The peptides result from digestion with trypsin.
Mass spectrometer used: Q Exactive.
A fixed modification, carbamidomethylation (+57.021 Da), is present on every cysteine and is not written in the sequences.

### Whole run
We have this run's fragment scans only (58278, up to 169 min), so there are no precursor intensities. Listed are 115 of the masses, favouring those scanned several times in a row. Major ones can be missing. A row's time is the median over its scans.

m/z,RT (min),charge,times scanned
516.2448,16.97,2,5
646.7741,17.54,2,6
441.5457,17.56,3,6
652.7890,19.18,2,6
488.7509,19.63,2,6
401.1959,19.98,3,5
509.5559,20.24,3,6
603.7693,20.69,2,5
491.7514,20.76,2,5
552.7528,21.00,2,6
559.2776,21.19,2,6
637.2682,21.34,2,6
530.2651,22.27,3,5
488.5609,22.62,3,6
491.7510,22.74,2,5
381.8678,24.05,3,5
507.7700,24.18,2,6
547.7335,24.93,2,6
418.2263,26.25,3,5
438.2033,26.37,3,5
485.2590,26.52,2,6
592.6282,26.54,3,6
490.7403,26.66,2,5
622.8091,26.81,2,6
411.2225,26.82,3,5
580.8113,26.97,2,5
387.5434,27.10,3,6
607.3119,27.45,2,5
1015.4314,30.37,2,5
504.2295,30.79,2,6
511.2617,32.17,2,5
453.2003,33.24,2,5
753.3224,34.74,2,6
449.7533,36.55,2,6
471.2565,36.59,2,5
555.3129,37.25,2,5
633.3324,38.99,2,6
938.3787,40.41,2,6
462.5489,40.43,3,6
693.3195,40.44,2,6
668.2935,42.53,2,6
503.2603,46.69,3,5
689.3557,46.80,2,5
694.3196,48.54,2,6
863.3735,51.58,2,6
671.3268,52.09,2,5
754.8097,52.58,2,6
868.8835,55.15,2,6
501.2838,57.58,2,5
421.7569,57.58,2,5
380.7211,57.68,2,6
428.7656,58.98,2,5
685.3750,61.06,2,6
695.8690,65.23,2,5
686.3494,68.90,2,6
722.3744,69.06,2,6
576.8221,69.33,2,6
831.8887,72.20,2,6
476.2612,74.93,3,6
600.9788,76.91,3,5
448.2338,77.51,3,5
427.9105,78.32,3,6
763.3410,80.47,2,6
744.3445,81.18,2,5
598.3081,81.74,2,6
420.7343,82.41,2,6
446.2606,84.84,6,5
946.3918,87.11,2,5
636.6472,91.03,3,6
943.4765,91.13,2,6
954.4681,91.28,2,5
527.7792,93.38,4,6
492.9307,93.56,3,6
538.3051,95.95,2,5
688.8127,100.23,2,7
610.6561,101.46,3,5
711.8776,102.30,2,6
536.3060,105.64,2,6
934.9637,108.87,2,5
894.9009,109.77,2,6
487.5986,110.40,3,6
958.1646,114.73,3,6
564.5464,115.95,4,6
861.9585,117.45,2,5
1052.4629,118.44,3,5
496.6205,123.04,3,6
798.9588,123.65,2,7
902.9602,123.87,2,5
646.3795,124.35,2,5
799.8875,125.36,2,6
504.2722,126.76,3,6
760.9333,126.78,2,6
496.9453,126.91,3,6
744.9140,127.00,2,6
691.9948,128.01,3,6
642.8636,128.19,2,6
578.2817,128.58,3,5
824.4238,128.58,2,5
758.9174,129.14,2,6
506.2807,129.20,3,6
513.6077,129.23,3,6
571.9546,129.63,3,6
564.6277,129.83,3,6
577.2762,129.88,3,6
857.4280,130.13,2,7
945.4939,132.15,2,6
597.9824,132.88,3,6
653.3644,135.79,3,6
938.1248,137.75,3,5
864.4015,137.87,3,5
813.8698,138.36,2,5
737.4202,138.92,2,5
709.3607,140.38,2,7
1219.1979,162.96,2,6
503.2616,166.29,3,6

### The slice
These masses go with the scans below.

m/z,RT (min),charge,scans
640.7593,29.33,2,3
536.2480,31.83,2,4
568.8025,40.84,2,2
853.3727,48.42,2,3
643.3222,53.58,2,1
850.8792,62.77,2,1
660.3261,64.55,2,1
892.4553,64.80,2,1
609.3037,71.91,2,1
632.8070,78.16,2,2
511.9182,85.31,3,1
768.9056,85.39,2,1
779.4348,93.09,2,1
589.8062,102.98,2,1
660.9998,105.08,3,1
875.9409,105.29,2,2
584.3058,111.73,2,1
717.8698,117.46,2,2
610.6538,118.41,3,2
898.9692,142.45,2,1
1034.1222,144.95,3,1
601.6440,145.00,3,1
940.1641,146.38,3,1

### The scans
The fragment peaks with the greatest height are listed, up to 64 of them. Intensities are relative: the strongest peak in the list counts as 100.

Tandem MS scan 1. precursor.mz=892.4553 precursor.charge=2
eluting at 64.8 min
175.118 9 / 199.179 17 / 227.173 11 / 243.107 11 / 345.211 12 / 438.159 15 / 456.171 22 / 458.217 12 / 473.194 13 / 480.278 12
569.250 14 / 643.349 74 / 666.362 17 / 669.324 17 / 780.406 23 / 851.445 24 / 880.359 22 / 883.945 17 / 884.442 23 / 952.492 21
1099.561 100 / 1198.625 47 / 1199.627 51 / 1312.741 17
Fragment ions: 1099.561 y10; 643.349 y6; 1199.627 y11 M+1; 1198.625 y11; 851.445 y8; 780.406 y7; 884.442 p-NH3^2 M+1; 456.171 b4-NH3; 952.492 y9; 883.945 p-NH3^2; 569.250 b5-NH3; 473.194 b4; 243.107 b2; 175.118 y1
Putative peptide: QNTELVFTAHPTQAAR [99%]

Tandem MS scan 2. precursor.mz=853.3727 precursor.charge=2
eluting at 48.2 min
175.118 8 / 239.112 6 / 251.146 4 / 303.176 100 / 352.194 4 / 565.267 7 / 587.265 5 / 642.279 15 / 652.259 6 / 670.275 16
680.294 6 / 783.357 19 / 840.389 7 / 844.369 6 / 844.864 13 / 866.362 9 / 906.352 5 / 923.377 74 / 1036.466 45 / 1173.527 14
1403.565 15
Fragment ions: 303.176 y2; 923.377 y8; 1036.466 y9; 783.357 b8; 670.275 b7; 642.279 a7; 1403.565 b14; 1173.527 y10; 844.864 p-NH3^2; 866.362 y7; 175.118 y1; 565.267 y4; 840.389 b9; 239.112 internal-TH; 680.294 y5; 844.369 p-H2O^2; 652.259 b7-H2O; 587.265 y10^2; 906.352 y8-NH3; 352.194 internal-THL
Putative peptide: STAGDTHLGGEDFDQR [99%]

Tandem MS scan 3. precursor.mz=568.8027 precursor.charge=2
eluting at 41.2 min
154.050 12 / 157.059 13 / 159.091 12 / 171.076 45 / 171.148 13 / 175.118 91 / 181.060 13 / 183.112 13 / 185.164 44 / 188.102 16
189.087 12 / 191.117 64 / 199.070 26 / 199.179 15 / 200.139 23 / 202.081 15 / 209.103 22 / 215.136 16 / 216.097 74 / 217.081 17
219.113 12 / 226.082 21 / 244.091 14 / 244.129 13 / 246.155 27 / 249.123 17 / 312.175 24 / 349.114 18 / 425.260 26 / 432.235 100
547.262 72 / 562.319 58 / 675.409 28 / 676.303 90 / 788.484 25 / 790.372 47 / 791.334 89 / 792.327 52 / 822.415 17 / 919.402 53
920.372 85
Fragment ions: 175.118 y1; 562.319 y4; 675.409 y5; 425.260 y3; 788.484 y6; 312.175 y2; 349.114 b3; 202.081 b2
Putative peptide: NSM(ox)ILHLHR [95%]

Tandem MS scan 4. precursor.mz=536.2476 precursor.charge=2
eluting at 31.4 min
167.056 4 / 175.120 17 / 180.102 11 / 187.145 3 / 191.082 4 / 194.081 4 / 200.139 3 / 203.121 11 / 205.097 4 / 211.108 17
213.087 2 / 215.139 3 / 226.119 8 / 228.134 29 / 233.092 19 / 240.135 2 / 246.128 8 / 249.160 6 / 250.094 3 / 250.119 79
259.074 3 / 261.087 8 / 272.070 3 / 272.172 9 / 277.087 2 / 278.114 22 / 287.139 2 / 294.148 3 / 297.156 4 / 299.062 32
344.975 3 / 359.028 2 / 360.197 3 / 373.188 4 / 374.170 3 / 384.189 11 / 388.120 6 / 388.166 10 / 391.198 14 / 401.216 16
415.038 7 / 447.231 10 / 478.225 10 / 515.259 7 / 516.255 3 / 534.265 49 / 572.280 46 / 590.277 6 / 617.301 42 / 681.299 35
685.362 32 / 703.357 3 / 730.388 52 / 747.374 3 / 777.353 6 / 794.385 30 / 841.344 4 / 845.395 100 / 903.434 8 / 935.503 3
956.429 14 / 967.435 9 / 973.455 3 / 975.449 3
Fragment ions: 250.119 a2; 730.388 y7-CH4SO; 534.265 y5; 617.301 y6-CH4SO; 681.299 y6; 794.385 y7; 278.114 b2; 175.120 y1; 391.198 b3; 447.231 y4; 261.087 b2-NH3; 777.353 y7-NH3; 373.188 b3-H2O; 360.197 y3; 374.170 b3-NH3; 516.255 y5-H2O
Putative peptide: NYLM(ox)SSNAR [99%]

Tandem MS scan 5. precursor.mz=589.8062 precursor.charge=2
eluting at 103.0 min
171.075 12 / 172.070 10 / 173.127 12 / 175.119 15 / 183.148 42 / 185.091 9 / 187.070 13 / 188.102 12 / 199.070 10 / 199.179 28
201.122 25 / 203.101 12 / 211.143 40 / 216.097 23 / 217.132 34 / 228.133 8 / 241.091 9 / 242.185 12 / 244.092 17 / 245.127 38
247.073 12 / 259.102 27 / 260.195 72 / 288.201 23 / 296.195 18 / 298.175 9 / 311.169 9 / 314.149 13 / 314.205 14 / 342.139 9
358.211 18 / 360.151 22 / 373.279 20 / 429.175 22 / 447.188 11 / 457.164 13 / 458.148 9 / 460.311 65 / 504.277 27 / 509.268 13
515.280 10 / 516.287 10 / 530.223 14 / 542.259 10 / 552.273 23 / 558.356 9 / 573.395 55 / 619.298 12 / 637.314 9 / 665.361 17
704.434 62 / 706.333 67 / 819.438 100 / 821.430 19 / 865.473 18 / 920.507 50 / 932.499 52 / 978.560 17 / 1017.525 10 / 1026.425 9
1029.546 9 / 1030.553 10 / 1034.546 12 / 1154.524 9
Fragment ions: 260.195 y2; 460.311 y4; 704.434 y6; 573.395 y5; 920.507 y8; 259.102 b3; 360.151 b4; 373.279 y3; 296.195 internal-LSI-H2O; 314.205 internal-LSI; 509.268 y9-NH3^2; 457.164 b5-H2O; 242.185 y2-H2O; 1034.546 y9; 447.188 internal-DMLS; 1017.525 y9-NH3; 342.139 b4-H2O; 458.148 b5-NH3; 241.091 b3-H2O
Putative peptide: SGNTDMLSILK [99%]

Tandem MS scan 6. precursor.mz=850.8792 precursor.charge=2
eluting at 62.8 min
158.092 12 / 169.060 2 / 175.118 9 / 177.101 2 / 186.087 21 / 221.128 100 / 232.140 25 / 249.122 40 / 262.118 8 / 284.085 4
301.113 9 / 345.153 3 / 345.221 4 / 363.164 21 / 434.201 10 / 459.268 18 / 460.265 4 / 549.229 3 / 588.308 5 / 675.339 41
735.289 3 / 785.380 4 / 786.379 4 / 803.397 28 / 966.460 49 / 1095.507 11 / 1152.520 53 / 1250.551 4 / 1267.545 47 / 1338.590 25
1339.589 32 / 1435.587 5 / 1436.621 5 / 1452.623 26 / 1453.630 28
Fragment ions: 221.128 a2; 1152.520 y10; 966.460 y8; 1267.545 y11; 675.339 y6; 249.122 b2; 1339.589 y12 M+1; 1453.630 y13 M+1; 803.397 y7; 1452.623 y13; 232.140 y2; 1338.590 y12; 186.087 internal-NA; 363.164 b3; 459.268 y4; 158.092 y1-NH3; 1095.507 y9; 434.201 b4; 175.118 y1; 301.113 internal-NAD; 262.118 internal-FN; 1435.587 y13-NH3; 588.308 y5; 786.379 y7-NH3; 345.221 y3; 785.380 y7-H2O; 549.229 b5; 735.289 b7; 345.153 b3-H2O
Putative peptide: TFNADGEYQSENLGR [99%]

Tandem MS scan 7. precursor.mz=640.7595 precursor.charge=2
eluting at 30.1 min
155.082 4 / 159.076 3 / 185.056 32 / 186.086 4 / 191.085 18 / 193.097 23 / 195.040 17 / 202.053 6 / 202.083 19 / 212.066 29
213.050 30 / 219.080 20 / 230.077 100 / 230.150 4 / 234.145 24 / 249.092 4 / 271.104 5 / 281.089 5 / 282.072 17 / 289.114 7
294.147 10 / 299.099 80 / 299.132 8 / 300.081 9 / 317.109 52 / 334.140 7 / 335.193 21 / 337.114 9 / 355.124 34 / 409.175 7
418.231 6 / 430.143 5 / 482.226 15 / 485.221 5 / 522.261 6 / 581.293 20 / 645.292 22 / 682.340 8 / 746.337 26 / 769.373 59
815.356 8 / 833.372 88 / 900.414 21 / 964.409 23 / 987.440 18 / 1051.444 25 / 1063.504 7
Fragment ions: 230.077 b2; 833.372 y7; 299.099 b3-H2O; 769.373 y7-CH4SO; 317.109 b3; 213.050 b2-NH3; 212.066 b2-H2O; 746.337 y6; 1051.444 y9; 234.145 y2; 964.409 y8; 645.292 y5; 900.414 y8-CH4SO; 335.193 y3; 581.293 y5-CH4SO; 219.080 internal-SM; 202.083 a2; 987.440 y9-CH4SO; 191.085 internal-SM-CO; 482.226 y4; 300.081 b3-NH3; 815.356 y7-H2O; 682.340 y6-CH4SO; 289.114 a3; 418.231 y4-CH4SO; 430.143 b4-H2O; 249.092 internal-M(ox)T
Putative peptide: DNSMSTYM(ox)TSK [99%]

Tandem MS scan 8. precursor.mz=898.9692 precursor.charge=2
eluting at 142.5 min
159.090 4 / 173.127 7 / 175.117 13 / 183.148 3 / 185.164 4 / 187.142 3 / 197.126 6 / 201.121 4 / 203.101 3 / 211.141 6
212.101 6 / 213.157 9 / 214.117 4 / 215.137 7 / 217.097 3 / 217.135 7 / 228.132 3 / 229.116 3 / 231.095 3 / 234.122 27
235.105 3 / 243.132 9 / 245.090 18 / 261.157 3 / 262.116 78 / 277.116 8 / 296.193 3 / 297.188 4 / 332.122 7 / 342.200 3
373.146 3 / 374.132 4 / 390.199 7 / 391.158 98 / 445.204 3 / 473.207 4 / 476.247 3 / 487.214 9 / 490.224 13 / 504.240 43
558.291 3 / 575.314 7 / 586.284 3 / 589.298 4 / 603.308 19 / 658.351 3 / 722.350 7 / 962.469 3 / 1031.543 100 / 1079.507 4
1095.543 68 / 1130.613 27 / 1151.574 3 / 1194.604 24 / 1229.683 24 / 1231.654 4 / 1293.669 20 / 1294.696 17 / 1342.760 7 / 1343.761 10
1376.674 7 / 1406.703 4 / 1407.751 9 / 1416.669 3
Fragment ions: 1031.543 y9-CH4SO; 391.158 b3; 262.116 b2; 1095.543 y9; 504.240 b4; 234.122 a2; 1130.613 y10-CH4SO; 1194.604 y10; 1229.683 y11-CH4SO; 1293.669 y11; 603.308 b5; 245.090 b2-NH3; 175.117 y1; 1343.761 y12-CH4SO M+1; 487.214 b4-NH3; 243.132 internal-EI; 213.157 internal-IV; 277.116 internal-FE; 722.350 y6; 575.314 a5; 215.137 internal-EI-CO; 390.199 internal-FEI; 1342.760 y12-CH4SO; 197.126 internal-VP; 211.141 internal-PL; 185.164 internal-IV-CO; 589.298 y10-NH3^2; 374.132 b3-NH3; 586.284 b5-NH3; 342.200 internal-EIV; 373.146 b3-H2O; 296.193 internal-VVP; 476.247 a4; 183.148 internal-PL-CO
Putative peptide: NFEIVVPLYSELM(ox)AR [99%]

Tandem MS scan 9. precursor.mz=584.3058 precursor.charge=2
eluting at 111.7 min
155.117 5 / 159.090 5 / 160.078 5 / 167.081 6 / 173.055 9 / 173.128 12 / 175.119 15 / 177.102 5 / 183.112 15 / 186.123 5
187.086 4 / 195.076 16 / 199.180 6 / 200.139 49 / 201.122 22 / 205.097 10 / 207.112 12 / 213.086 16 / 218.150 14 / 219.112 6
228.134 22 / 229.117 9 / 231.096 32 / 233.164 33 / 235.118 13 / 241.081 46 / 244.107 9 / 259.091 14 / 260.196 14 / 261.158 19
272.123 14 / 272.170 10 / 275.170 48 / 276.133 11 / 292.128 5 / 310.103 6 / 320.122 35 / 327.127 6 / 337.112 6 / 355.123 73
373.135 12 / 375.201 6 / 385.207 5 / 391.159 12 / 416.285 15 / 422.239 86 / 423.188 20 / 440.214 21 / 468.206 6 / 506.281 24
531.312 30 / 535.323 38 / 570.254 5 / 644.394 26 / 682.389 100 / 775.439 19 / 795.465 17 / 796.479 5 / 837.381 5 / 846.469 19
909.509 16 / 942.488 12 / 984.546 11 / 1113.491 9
Fragment ions: 682.389 y6; 422.239 y4; 355.123 b3-H2O; 200.139 y2-H2O; 275.170 y3; 241.081 b2-H2O; 535.323 y5; 233.164 internal-IF-CO; 231.096 a2; 228.134 internal-NI; 201.122 y2-NH3; 261.158 internal-IF; 795.465 y7; 909.509 y8; 218.150 y2; 259.091 b2; 373.135 b3; 276.133 internal-FGA; 205.097 internal-FG; 375.201 internal-NIF; 468.206 b4-H2O; 177.102 internal-FG-CO
Putative peptide: EENIFIFGAK [99%]

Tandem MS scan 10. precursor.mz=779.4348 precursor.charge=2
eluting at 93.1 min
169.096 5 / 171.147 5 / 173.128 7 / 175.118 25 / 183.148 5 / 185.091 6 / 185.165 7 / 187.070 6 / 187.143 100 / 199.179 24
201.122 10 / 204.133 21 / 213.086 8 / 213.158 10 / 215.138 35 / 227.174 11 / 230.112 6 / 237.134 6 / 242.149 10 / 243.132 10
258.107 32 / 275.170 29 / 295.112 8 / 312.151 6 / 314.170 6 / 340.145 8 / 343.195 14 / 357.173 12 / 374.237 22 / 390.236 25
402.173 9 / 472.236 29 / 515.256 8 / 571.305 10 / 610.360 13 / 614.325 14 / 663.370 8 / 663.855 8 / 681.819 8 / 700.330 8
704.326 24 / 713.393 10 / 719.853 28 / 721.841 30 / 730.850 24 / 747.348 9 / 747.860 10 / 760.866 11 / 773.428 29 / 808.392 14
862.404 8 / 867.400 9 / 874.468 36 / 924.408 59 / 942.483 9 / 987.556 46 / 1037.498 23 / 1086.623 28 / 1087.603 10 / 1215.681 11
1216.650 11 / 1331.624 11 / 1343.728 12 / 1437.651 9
Fragment ions: 187.143 a2; 215.138 b2; 472.236 b4; 1086.623 y10; 343.195 b3; 1343.728 y12; 713.393 b13^2; 747.348 b7; 663.855 y12-NH3^2; 213.086 y2-NH3; 230.112 y2
Putative peptide: LTQESSTNIIKLPN [90%]

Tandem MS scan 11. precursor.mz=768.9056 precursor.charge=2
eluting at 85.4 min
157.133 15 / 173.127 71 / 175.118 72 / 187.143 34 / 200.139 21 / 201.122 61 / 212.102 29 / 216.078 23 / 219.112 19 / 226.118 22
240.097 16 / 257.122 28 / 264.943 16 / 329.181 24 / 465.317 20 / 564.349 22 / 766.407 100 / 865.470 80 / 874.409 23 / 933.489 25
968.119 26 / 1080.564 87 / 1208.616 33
Fragment ions: 766.407 y6; 1080.564 y9; 865.470 y7; 175.118 y1; 173.127 a2; 201.122 b2; 1208.616 y10; 257.122 internal-QQ; 329.181 b3; 564.349 y4
Putative peptide: SLQQSQVSDLYLR [98%]

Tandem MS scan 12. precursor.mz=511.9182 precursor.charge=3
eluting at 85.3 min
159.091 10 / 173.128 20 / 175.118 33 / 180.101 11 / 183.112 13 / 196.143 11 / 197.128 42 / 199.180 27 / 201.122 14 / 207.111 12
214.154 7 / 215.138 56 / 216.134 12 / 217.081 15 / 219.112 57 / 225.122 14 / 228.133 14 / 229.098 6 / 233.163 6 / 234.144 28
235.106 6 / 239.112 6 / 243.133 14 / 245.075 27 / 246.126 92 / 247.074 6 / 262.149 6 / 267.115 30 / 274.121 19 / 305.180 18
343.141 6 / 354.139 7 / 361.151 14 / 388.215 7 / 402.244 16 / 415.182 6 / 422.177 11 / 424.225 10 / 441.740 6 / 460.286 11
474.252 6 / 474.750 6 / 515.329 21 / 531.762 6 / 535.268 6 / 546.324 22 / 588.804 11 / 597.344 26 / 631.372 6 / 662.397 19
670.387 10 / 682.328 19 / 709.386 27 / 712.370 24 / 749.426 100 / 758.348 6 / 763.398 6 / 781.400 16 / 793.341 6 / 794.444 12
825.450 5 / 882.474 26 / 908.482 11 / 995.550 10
Fragment ions: 175.118 y1; 267.115 a2; 882.474 y8; 597.344 y5; 712.370 y6; 460.286 y4; 995.550 y9; 441.740 y8^2; 262.149 y2; 825.450 y7
Putative peptide: YMDELGIDHVVSR [99%]

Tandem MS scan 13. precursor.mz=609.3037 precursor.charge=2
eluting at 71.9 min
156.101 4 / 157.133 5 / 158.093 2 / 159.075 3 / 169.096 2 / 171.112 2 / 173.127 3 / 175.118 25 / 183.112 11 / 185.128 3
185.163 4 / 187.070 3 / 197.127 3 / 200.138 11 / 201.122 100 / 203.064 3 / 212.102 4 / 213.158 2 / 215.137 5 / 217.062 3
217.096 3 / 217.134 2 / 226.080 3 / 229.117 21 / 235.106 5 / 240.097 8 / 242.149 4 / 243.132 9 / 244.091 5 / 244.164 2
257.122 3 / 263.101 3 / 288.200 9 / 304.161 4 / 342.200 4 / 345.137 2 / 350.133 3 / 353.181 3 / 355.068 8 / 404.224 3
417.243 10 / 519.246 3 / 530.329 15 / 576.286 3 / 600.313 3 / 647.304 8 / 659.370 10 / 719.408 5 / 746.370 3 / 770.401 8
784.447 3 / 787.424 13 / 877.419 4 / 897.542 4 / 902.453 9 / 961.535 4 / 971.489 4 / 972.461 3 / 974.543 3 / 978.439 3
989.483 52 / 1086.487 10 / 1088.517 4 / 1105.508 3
Fragment ions: 201.122 a2; 989.483 y8; 175.118 y1; 229.117 b2; 530.329 y4; 787.424 y6; 659.370 y5; 417.243 y3; 243.132 internal-EI; 902.453 y7; 770.401 y6-NH3; 215.137 internal-EI-CO; 244.091 internal-DQ; 304.161 y2; 203.064 internal-SD; 972.461 y8-NH3; 158.093 y1-NH3
Putative peptide: DISDQEILER [99%]

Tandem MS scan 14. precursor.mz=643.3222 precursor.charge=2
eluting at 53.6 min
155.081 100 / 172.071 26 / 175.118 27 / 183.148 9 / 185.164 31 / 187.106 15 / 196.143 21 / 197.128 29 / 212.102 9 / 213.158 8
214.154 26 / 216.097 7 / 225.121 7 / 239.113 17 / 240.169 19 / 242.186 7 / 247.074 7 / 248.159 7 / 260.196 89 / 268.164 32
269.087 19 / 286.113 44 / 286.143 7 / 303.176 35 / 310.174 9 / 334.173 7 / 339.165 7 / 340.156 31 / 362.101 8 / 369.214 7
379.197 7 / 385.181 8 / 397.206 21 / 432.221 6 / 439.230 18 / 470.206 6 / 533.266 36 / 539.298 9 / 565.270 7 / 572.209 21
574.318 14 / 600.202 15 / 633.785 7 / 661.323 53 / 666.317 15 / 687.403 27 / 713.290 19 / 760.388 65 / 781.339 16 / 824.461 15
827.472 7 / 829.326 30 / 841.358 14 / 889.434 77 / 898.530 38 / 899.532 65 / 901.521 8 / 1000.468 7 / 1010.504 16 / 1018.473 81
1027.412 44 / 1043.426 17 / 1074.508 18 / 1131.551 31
Fragment ions: 155.081 b2; 1018.473 y8; 889.434 y7; 760.388 y6; 661.323 y5; 533.266 y4; 303.176 y2; 268.164 b3; 1131.551 y9; 175.118 y1; 397.206 b4; 240.169 a3; 1000.468 y8-H2O; 379.197 b4-H2O; 369.214 a4; 432.221 y3
Putative peptide: GPLEEVQTEQR [99%]

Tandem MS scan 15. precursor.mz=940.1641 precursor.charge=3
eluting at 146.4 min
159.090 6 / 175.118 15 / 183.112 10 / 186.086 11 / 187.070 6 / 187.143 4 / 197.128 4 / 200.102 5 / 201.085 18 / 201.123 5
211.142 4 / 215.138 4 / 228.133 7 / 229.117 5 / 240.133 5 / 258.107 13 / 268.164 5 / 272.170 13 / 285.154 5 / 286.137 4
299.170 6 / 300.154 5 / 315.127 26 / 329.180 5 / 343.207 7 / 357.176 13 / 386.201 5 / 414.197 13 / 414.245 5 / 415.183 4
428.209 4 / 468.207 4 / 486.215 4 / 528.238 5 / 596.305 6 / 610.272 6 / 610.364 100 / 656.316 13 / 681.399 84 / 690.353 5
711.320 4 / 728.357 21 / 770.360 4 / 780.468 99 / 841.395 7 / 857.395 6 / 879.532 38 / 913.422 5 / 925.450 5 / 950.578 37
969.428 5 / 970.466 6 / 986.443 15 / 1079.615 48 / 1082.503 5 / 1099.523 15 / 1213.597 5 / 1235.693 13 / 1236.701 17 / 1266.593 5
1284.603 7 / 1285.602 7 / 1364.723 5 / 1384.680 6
Fragment ions: 610.364 y6; 780.468 y8; 681.399 y7; 1079.615 y11; 879.532 y9; 950.578 y10; 315.127 b3; 728.357 b7; 201.085 internal-AE; 1236.701 y13 M+1; 1099.523 b10; 986.443 b9; 175.118 y1; 272.170 y2; 414.197 b4; 1235.693 y13; 258.107 internal-AEG; 357.176 internal-VAEG; 186.086 internal-GQ; 183.112 internal-SL-H2O; 1285.602 b12 M+1; 343.207 y3; 1284.603 b12; 228.133 internal-QV; 299.170 internal-LGQ; 857.395 b8; 187.070 b2; 229.117 internal-VE; 300.154 internal-ELG; 386.201 a4; 528.238 b5; 240.133 internal-AAP; 414.245 y4; 268.164 internal-VAP; 1266.593 b12-H2O; 285.154 internal-GQV; 201.123 internal-SL; 1082.503 b10-NH3; 711.320 b7-NH3; 428.209 internal-ELGQ; 286.137 internal-EGV; 197.128 internal-PV
Putative peptide: ADQVNSLEELGQVAEGVEAVVAPVAAPR [90%]

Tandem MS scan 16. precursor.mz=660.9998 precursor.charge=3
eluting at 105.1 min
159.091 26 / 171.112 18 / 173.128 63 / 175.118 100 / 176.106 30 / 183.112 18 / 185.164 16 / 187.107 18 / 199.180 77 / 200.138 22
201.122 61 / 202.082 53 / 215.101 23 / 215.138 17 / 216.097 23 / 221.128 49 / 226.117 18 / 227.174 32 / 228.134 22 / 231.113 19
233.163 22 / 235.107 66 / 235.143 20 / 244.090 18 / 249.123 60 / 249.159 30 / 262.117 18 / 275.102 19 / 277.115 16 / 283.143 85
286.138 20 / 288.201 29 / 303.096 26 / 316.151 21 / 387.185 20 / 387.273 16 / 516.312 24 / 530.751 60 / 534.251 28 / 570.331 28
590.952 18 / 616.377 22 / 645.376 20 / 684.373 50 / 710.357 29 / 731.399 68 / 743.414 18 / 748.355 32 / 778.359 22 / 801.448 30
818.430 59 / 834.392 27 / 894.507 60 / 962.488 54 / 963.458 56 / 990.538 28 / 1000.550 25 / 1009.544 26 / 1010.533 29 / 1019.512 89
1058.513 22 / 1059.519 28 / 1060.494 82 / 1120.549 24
Fragment ions: 175.118 y1; 1019.512 b10; 731.399 y6; 249.123 b2; 818.430 y7; 962.488 b9; 202.082 internal-GGS; 221.128 a2; 748.355 b7; 288.201 y2; 534.251 b5; 1059.519 b11-H2O M+1; 1120.549 y11; 516.312 y4; 216.097 internal-TGG; 1058.513 b11-H2O; 286.138 internal-ADV; 387.185 internal-TADV; 231.113 b2-H2O; 387.273 y3
Putative peptide: FTADVVDLTGGSSSQEVLR [99%]

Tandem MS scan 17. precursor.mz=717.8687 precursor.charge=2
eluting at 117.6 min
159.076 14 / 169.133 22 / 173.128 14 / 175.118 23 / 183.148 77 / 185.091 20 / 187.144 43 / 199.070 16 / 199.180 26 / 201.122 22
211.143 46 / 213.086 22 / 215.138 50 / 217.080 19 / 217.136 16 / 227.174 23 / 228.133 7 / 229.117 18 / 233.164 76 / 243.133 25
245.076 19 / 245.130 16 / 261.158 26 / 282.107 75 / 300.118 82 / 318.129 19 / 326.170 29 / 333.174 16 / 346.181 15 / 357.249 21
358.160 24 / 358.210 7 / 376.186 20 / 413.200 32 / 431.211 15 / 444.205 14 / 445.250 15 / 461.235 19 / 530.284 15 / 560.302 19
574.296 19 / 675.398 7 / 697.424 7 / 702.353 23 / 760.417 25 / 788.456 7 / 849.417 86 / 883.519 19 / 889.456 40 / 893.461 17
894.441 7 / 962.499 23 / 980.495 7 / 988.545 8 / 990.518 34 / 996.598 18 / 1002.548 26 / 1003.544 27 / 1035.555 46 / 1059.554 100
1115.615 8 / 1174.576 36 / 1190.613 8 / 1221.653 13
Fragment ions: nothing assigned
Putative peptide: unidentified

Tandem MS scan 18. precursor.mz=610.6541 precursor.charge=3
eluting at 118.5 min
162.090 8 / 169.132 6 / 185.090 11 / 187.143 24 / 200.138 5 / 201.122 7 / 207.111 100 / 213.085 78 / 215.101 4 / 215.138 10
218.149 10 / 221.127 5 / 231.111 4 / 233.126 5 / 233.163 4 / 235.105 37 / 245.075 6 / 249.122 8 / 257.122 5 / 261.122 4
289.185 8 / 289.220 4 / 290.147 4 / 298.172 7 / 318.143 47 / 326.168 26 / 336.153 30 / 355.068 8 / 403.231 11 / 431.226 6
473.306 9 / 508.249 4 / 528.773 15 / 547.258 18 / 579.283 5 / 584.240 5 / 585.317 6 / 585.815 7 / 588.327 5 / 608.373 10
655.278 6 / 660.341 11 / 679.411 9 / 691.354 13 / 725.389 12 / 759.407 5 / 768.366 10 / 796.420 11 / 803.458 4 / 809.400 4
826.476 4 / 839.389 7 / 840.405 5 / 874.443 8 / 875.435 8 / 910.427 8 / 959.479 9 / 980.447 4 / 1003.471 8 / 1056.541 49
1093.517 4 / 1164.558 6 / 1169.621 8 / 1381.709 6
Fragment ions: 207.111 a2; 213.085 internal-PD; 1056.541 y10; 318.143 b3-H2O; 235.105 b2; 336.153 b3; 326.168 internal-LPD; 187.143 internal-TL-CO; 528.773 y10^2; 691.354 y13^2; 725.389 y7; 796.420 y8; 185.090 internal-PD-CO; 218.149 y2; 215.138 internal-TL; 473.306 y5; 959.479 y9; 249.122 internal-FT; 289.185 y3; 1169.621 y11; 585.815 y11^2 M+1; 201.122 y2-NH3; 431.226 b4-H2O; 585.317 y11^2; 1381.709 y13; 655.278 internal-PYAHDA; 588.327 y6; 584.240 internal-PYAHD; 233.126 internal-PY-CO; 221.127 internal-FT-CO; 200.138 y2-H2O; 231.111 internal-FT-H2O; 261.122 internal-PY
Putative peptide: SFTLPDLPYAHDALAAK [99%]

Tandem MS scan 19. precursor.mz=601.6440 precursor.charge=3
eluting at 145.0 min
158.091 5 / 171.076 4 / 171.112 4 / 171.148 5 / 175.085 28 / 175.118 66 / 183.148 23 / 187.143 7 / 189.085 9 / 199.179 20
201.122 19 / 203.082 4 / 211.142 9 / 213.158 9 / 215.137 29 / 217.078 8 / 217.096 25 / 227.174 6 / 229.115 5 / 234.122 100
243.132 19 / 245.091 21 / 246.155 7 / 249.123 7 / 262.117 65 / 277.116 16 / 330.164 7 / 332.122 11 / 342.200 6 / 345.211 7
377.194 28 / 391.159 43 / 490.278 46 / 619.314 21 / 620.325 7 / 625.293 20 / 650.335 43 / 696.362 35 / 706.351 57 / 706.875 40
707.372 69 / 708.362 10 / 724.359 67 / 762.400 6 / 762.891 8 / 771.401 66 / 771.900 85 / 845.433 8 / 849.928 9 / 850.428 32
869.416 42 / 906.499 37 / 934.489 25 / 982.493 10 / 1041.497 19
Fragment ions: nothing assigned
Putative peptide: no reliable match

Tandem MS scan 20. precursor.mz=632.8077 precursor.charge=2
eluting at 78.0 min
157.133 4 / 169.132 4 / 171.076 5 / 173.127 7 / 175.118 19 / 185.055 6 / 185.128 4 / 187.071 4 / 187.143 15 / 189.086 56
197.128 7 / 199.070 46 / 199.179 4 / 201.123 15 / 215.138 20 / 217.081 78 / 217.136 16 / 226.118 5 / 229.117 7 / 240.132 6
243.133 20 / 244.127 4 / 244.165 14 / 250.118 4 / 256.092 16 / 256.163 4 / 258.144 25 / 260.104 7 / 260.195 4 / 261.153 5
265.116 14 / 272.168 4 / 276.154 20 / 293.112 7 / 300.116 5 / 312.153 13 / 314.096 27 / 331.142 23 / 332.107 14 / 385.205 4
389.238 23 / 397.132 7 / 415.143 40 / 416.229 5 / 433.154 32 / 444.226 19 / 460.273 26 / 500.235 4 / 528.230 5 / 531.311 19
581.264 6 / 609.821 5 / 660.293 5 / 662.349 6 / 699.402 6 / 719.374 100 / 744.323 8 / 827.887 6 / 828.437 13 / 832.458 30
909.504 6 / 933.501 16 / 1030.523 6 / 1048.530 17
Fragment ions: 719.374 y7; 217.081 b2; 189.086 a2; 199.070 b2-H2O; 415.143 b4-H2O; 433.154 b4; 832.458 y8; 314.096 b3-H2O; 460.273 y4; 258.144 y2-H2O; 331.142 internal-GMAA; 389.238 y3; 276.154 y2; 215.138 internal-TL; 243.133 internal-IE; 531.311 y5; 1048.530 y10; 933.501 y9; 187.143 internal-TL-CO; 332.107 b3; 197.128 internal-TL-H2O; 260.104 internal-GMA; 662.349 y6; 1030.523 y10-H2O; 528.230 b5-H2O; 385.205 internal-AAIE; 185.128 internal-AI; 157.133 internal-AI-CO; 256.163 internal-AAI
Putative peptide: DTDTLGMAAIEK [99%]

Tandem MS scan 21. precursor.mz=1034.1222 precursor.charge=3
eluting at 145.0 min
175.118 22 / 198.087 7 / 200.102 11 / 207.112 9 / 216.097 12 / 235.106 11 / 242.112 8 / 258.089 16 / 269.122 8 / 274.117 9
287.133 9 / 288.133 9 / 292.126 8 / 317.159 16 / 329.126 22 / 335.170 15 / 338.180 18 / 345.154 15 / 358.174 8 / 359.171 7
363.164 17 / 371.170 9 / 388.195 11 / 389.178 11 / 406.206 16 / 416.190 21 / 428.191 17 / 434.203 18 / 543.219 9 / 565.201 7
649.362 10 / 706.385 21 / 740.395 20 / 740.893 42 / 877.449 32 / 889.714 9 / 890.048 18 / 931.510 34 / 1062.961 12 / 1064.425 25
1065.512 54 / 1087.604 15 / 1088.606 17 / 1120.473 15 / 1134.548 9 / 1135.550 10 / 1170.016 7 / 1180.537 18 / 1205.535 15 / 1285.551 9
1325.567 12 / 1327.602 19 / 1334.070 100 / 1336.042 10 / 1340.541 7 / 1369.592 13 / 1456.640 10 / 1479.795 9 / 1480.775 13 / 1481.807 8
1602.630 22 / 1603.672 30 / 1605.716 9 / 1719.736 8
Fragment ions: 1334.070 y24^2; 1065.512 y10; 877.449 y8; 175.118 y1; 329.126 internal-APC; 416.190 b5-H2O; 706.385 y6; 1327.602 y12; 1180.537 y11; 434.203 b5; 338.180 y2; 363.164 b4; 428.191 internal-PCAV; 258.089 internal-PC; 406.206 a5; 1120.473 y20^2; 1205.535 y22^2; 335.170 a4; 345.154 b4-H2O; 1369.592 y25^2; 1062.961 y19^2; 216.097 b3; 1325.567 y24-NH3^2; 235.106 internal-SF; 649.362 y5; 1456.640 y13; 1285.551 y23^2; 543.219 internal-PCAVD; 274.117 internal-GSF-H2O; 207.112 internal-SF-CO; 269.122 internal-NGP; 292.126 internal-GSF; 1170.016 y21^2; 198.087 b3-H2O
Putative peptide: AGSFAPCAVDEALADFEFDGMGNGPTLYR + a sodium ion in place of a proton (+21.982 Da) (site open) [90%]

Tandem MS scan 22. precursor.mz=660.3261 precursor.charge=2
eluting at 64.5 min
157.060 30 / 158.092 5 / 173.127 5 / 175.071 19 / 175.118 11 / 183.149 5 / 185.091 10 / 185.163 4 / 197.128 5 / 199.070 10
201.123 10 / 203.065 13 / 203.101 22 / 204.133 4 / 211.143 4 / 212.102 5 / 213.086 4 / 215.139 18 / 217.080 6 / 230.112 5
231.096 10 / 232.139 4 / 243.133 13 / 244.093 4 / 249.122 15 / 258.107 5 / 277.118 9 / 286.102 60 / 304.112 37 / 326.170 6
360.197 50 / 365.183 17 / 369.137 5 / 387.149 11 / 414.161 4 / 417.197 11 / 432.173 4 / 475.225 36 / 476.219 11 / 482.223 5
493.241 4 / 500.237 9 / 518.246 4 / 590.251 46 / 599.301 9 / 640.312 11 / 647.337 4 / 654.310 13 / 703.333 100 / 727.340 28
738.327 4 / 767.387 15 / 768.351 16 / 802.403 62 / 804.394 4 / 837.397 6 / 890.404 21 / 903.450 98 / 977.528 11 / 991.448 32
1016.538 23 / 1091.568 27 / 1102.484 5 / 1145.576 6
Fragment ions: 703.333 y6; 903.450 y8; 802.403 y7; 286.102 b3-H2O; 360.197 y3; 590.251 y5; 304.112 b3; 475.225 y4; 157.060 b2-H2O; 1016.538 y9; 175.071 b2; 215.139 internal-LT; 243.133 internal-EL; 175.118 y1; 417.197 b4; 201.123 internal-TV; 199.070 internal-SE-H2O; 599.301 b6-H2O; 500.237 b5-H2O; 217.080 internal-SE; 1145.576 y10; 197.128 internal-LT-H2O; 158.092 y1-NH3; 173.127 internal-TV-CO; 244.093 internal-DQ; 518.246 b5; 232.139 y2
Putative peptide: SSELTVIDDQGR [99%]

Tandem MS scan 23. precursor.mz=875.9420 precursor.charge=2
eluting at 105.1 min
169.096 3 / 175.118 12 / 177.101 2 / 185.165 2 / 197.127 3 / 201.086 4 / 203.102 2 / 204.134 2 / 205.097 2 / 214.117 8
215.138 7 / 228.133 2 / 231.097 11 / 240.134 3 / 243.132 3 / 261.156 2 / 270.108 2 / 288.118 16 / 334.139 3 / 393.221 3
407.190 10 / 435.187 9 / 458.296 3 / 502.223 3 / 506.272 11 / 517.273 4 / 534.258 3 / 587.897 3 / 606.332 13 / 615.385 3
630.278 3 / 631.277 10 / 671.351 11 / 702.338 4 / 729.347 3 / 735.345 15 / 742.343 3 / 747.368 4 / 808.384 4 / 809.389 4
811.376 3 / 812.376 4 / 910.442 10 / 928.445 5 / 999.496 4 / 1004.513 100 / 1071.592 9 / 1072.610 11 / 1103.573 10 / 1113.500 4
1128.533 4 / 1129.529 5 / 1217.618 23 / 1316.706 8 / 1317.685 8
Fragment ions: 1004.513 y9; 1217.618 y11; 288.118 b3; 606.332 y5; 175.118 y1; 231.097 b2; 1103.573 y10; 631.277 b6-NH3; 407.190 a4; 435.187 b4; 214.117 internal-VN; 1316.706 y12; 1129.529 b11-NH3 M+1; 747.368 b7; 1128.533 b11-NH3; 808.384 y7; 197.127 internal-VP; 534.258 b5; 729.347 b7-H2O; 630.278 b6-H2O; 334.139 internal-EGF; 393.221 y3; 203.102 a2; 270.108 b3-H2O; 205.097 internal-GF; 177.101 internal-GF-CO
Putative peptide: TEGFVNVPVSDNVAFR [99%]

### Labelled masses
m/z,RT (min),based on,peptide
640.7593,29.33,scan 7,DNSMSTYM(ox)TSK
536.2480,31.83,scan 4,NYLM(ox)SSNAR
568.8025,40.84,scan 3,NSM(ox)ILHLHR
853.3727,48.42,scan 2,STAGDTHLGGEDFDQR
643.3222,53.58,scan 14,GPLEEVQTEQR
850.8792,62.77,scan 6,TFNADGEYQSENLGR
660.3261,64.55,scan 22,SSELTVIDDQGR
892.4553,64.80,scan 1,QNTELVFTAHPTQAAR
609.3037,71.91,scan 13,DISDQEILER
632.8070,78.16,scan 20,DTDTLGMAAIEK
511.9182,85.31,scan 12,YMDELGIDHVVSR
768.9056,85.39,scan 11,SLQQSQVSDLYLR
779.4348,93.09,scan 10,LTQESSTNIIKLPN
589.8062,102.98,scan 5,SGNTDMLSILK
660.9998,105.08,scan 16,FTADVVDLTGGSSSQEVLR
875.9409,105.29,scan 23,TEGFVNVPVSDNVAFR
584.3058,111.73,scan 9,EENIFIFGAK
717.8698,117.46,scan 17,unknown
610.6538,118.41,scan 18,SFTLPDLPYAHDALAAK
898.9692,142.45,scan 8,NFEIVVPLYSELM(ox)AR
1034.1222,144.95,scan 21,AGSFAPCAVDEALADFEFDGMGNGPTLYR with a sodium ion in place of a proton (+21.982 Da); the site is not settled
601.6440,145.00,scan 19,unknown
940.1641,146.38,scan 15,ADQVNSLEELGQVAEGVEAVVAPVAAPR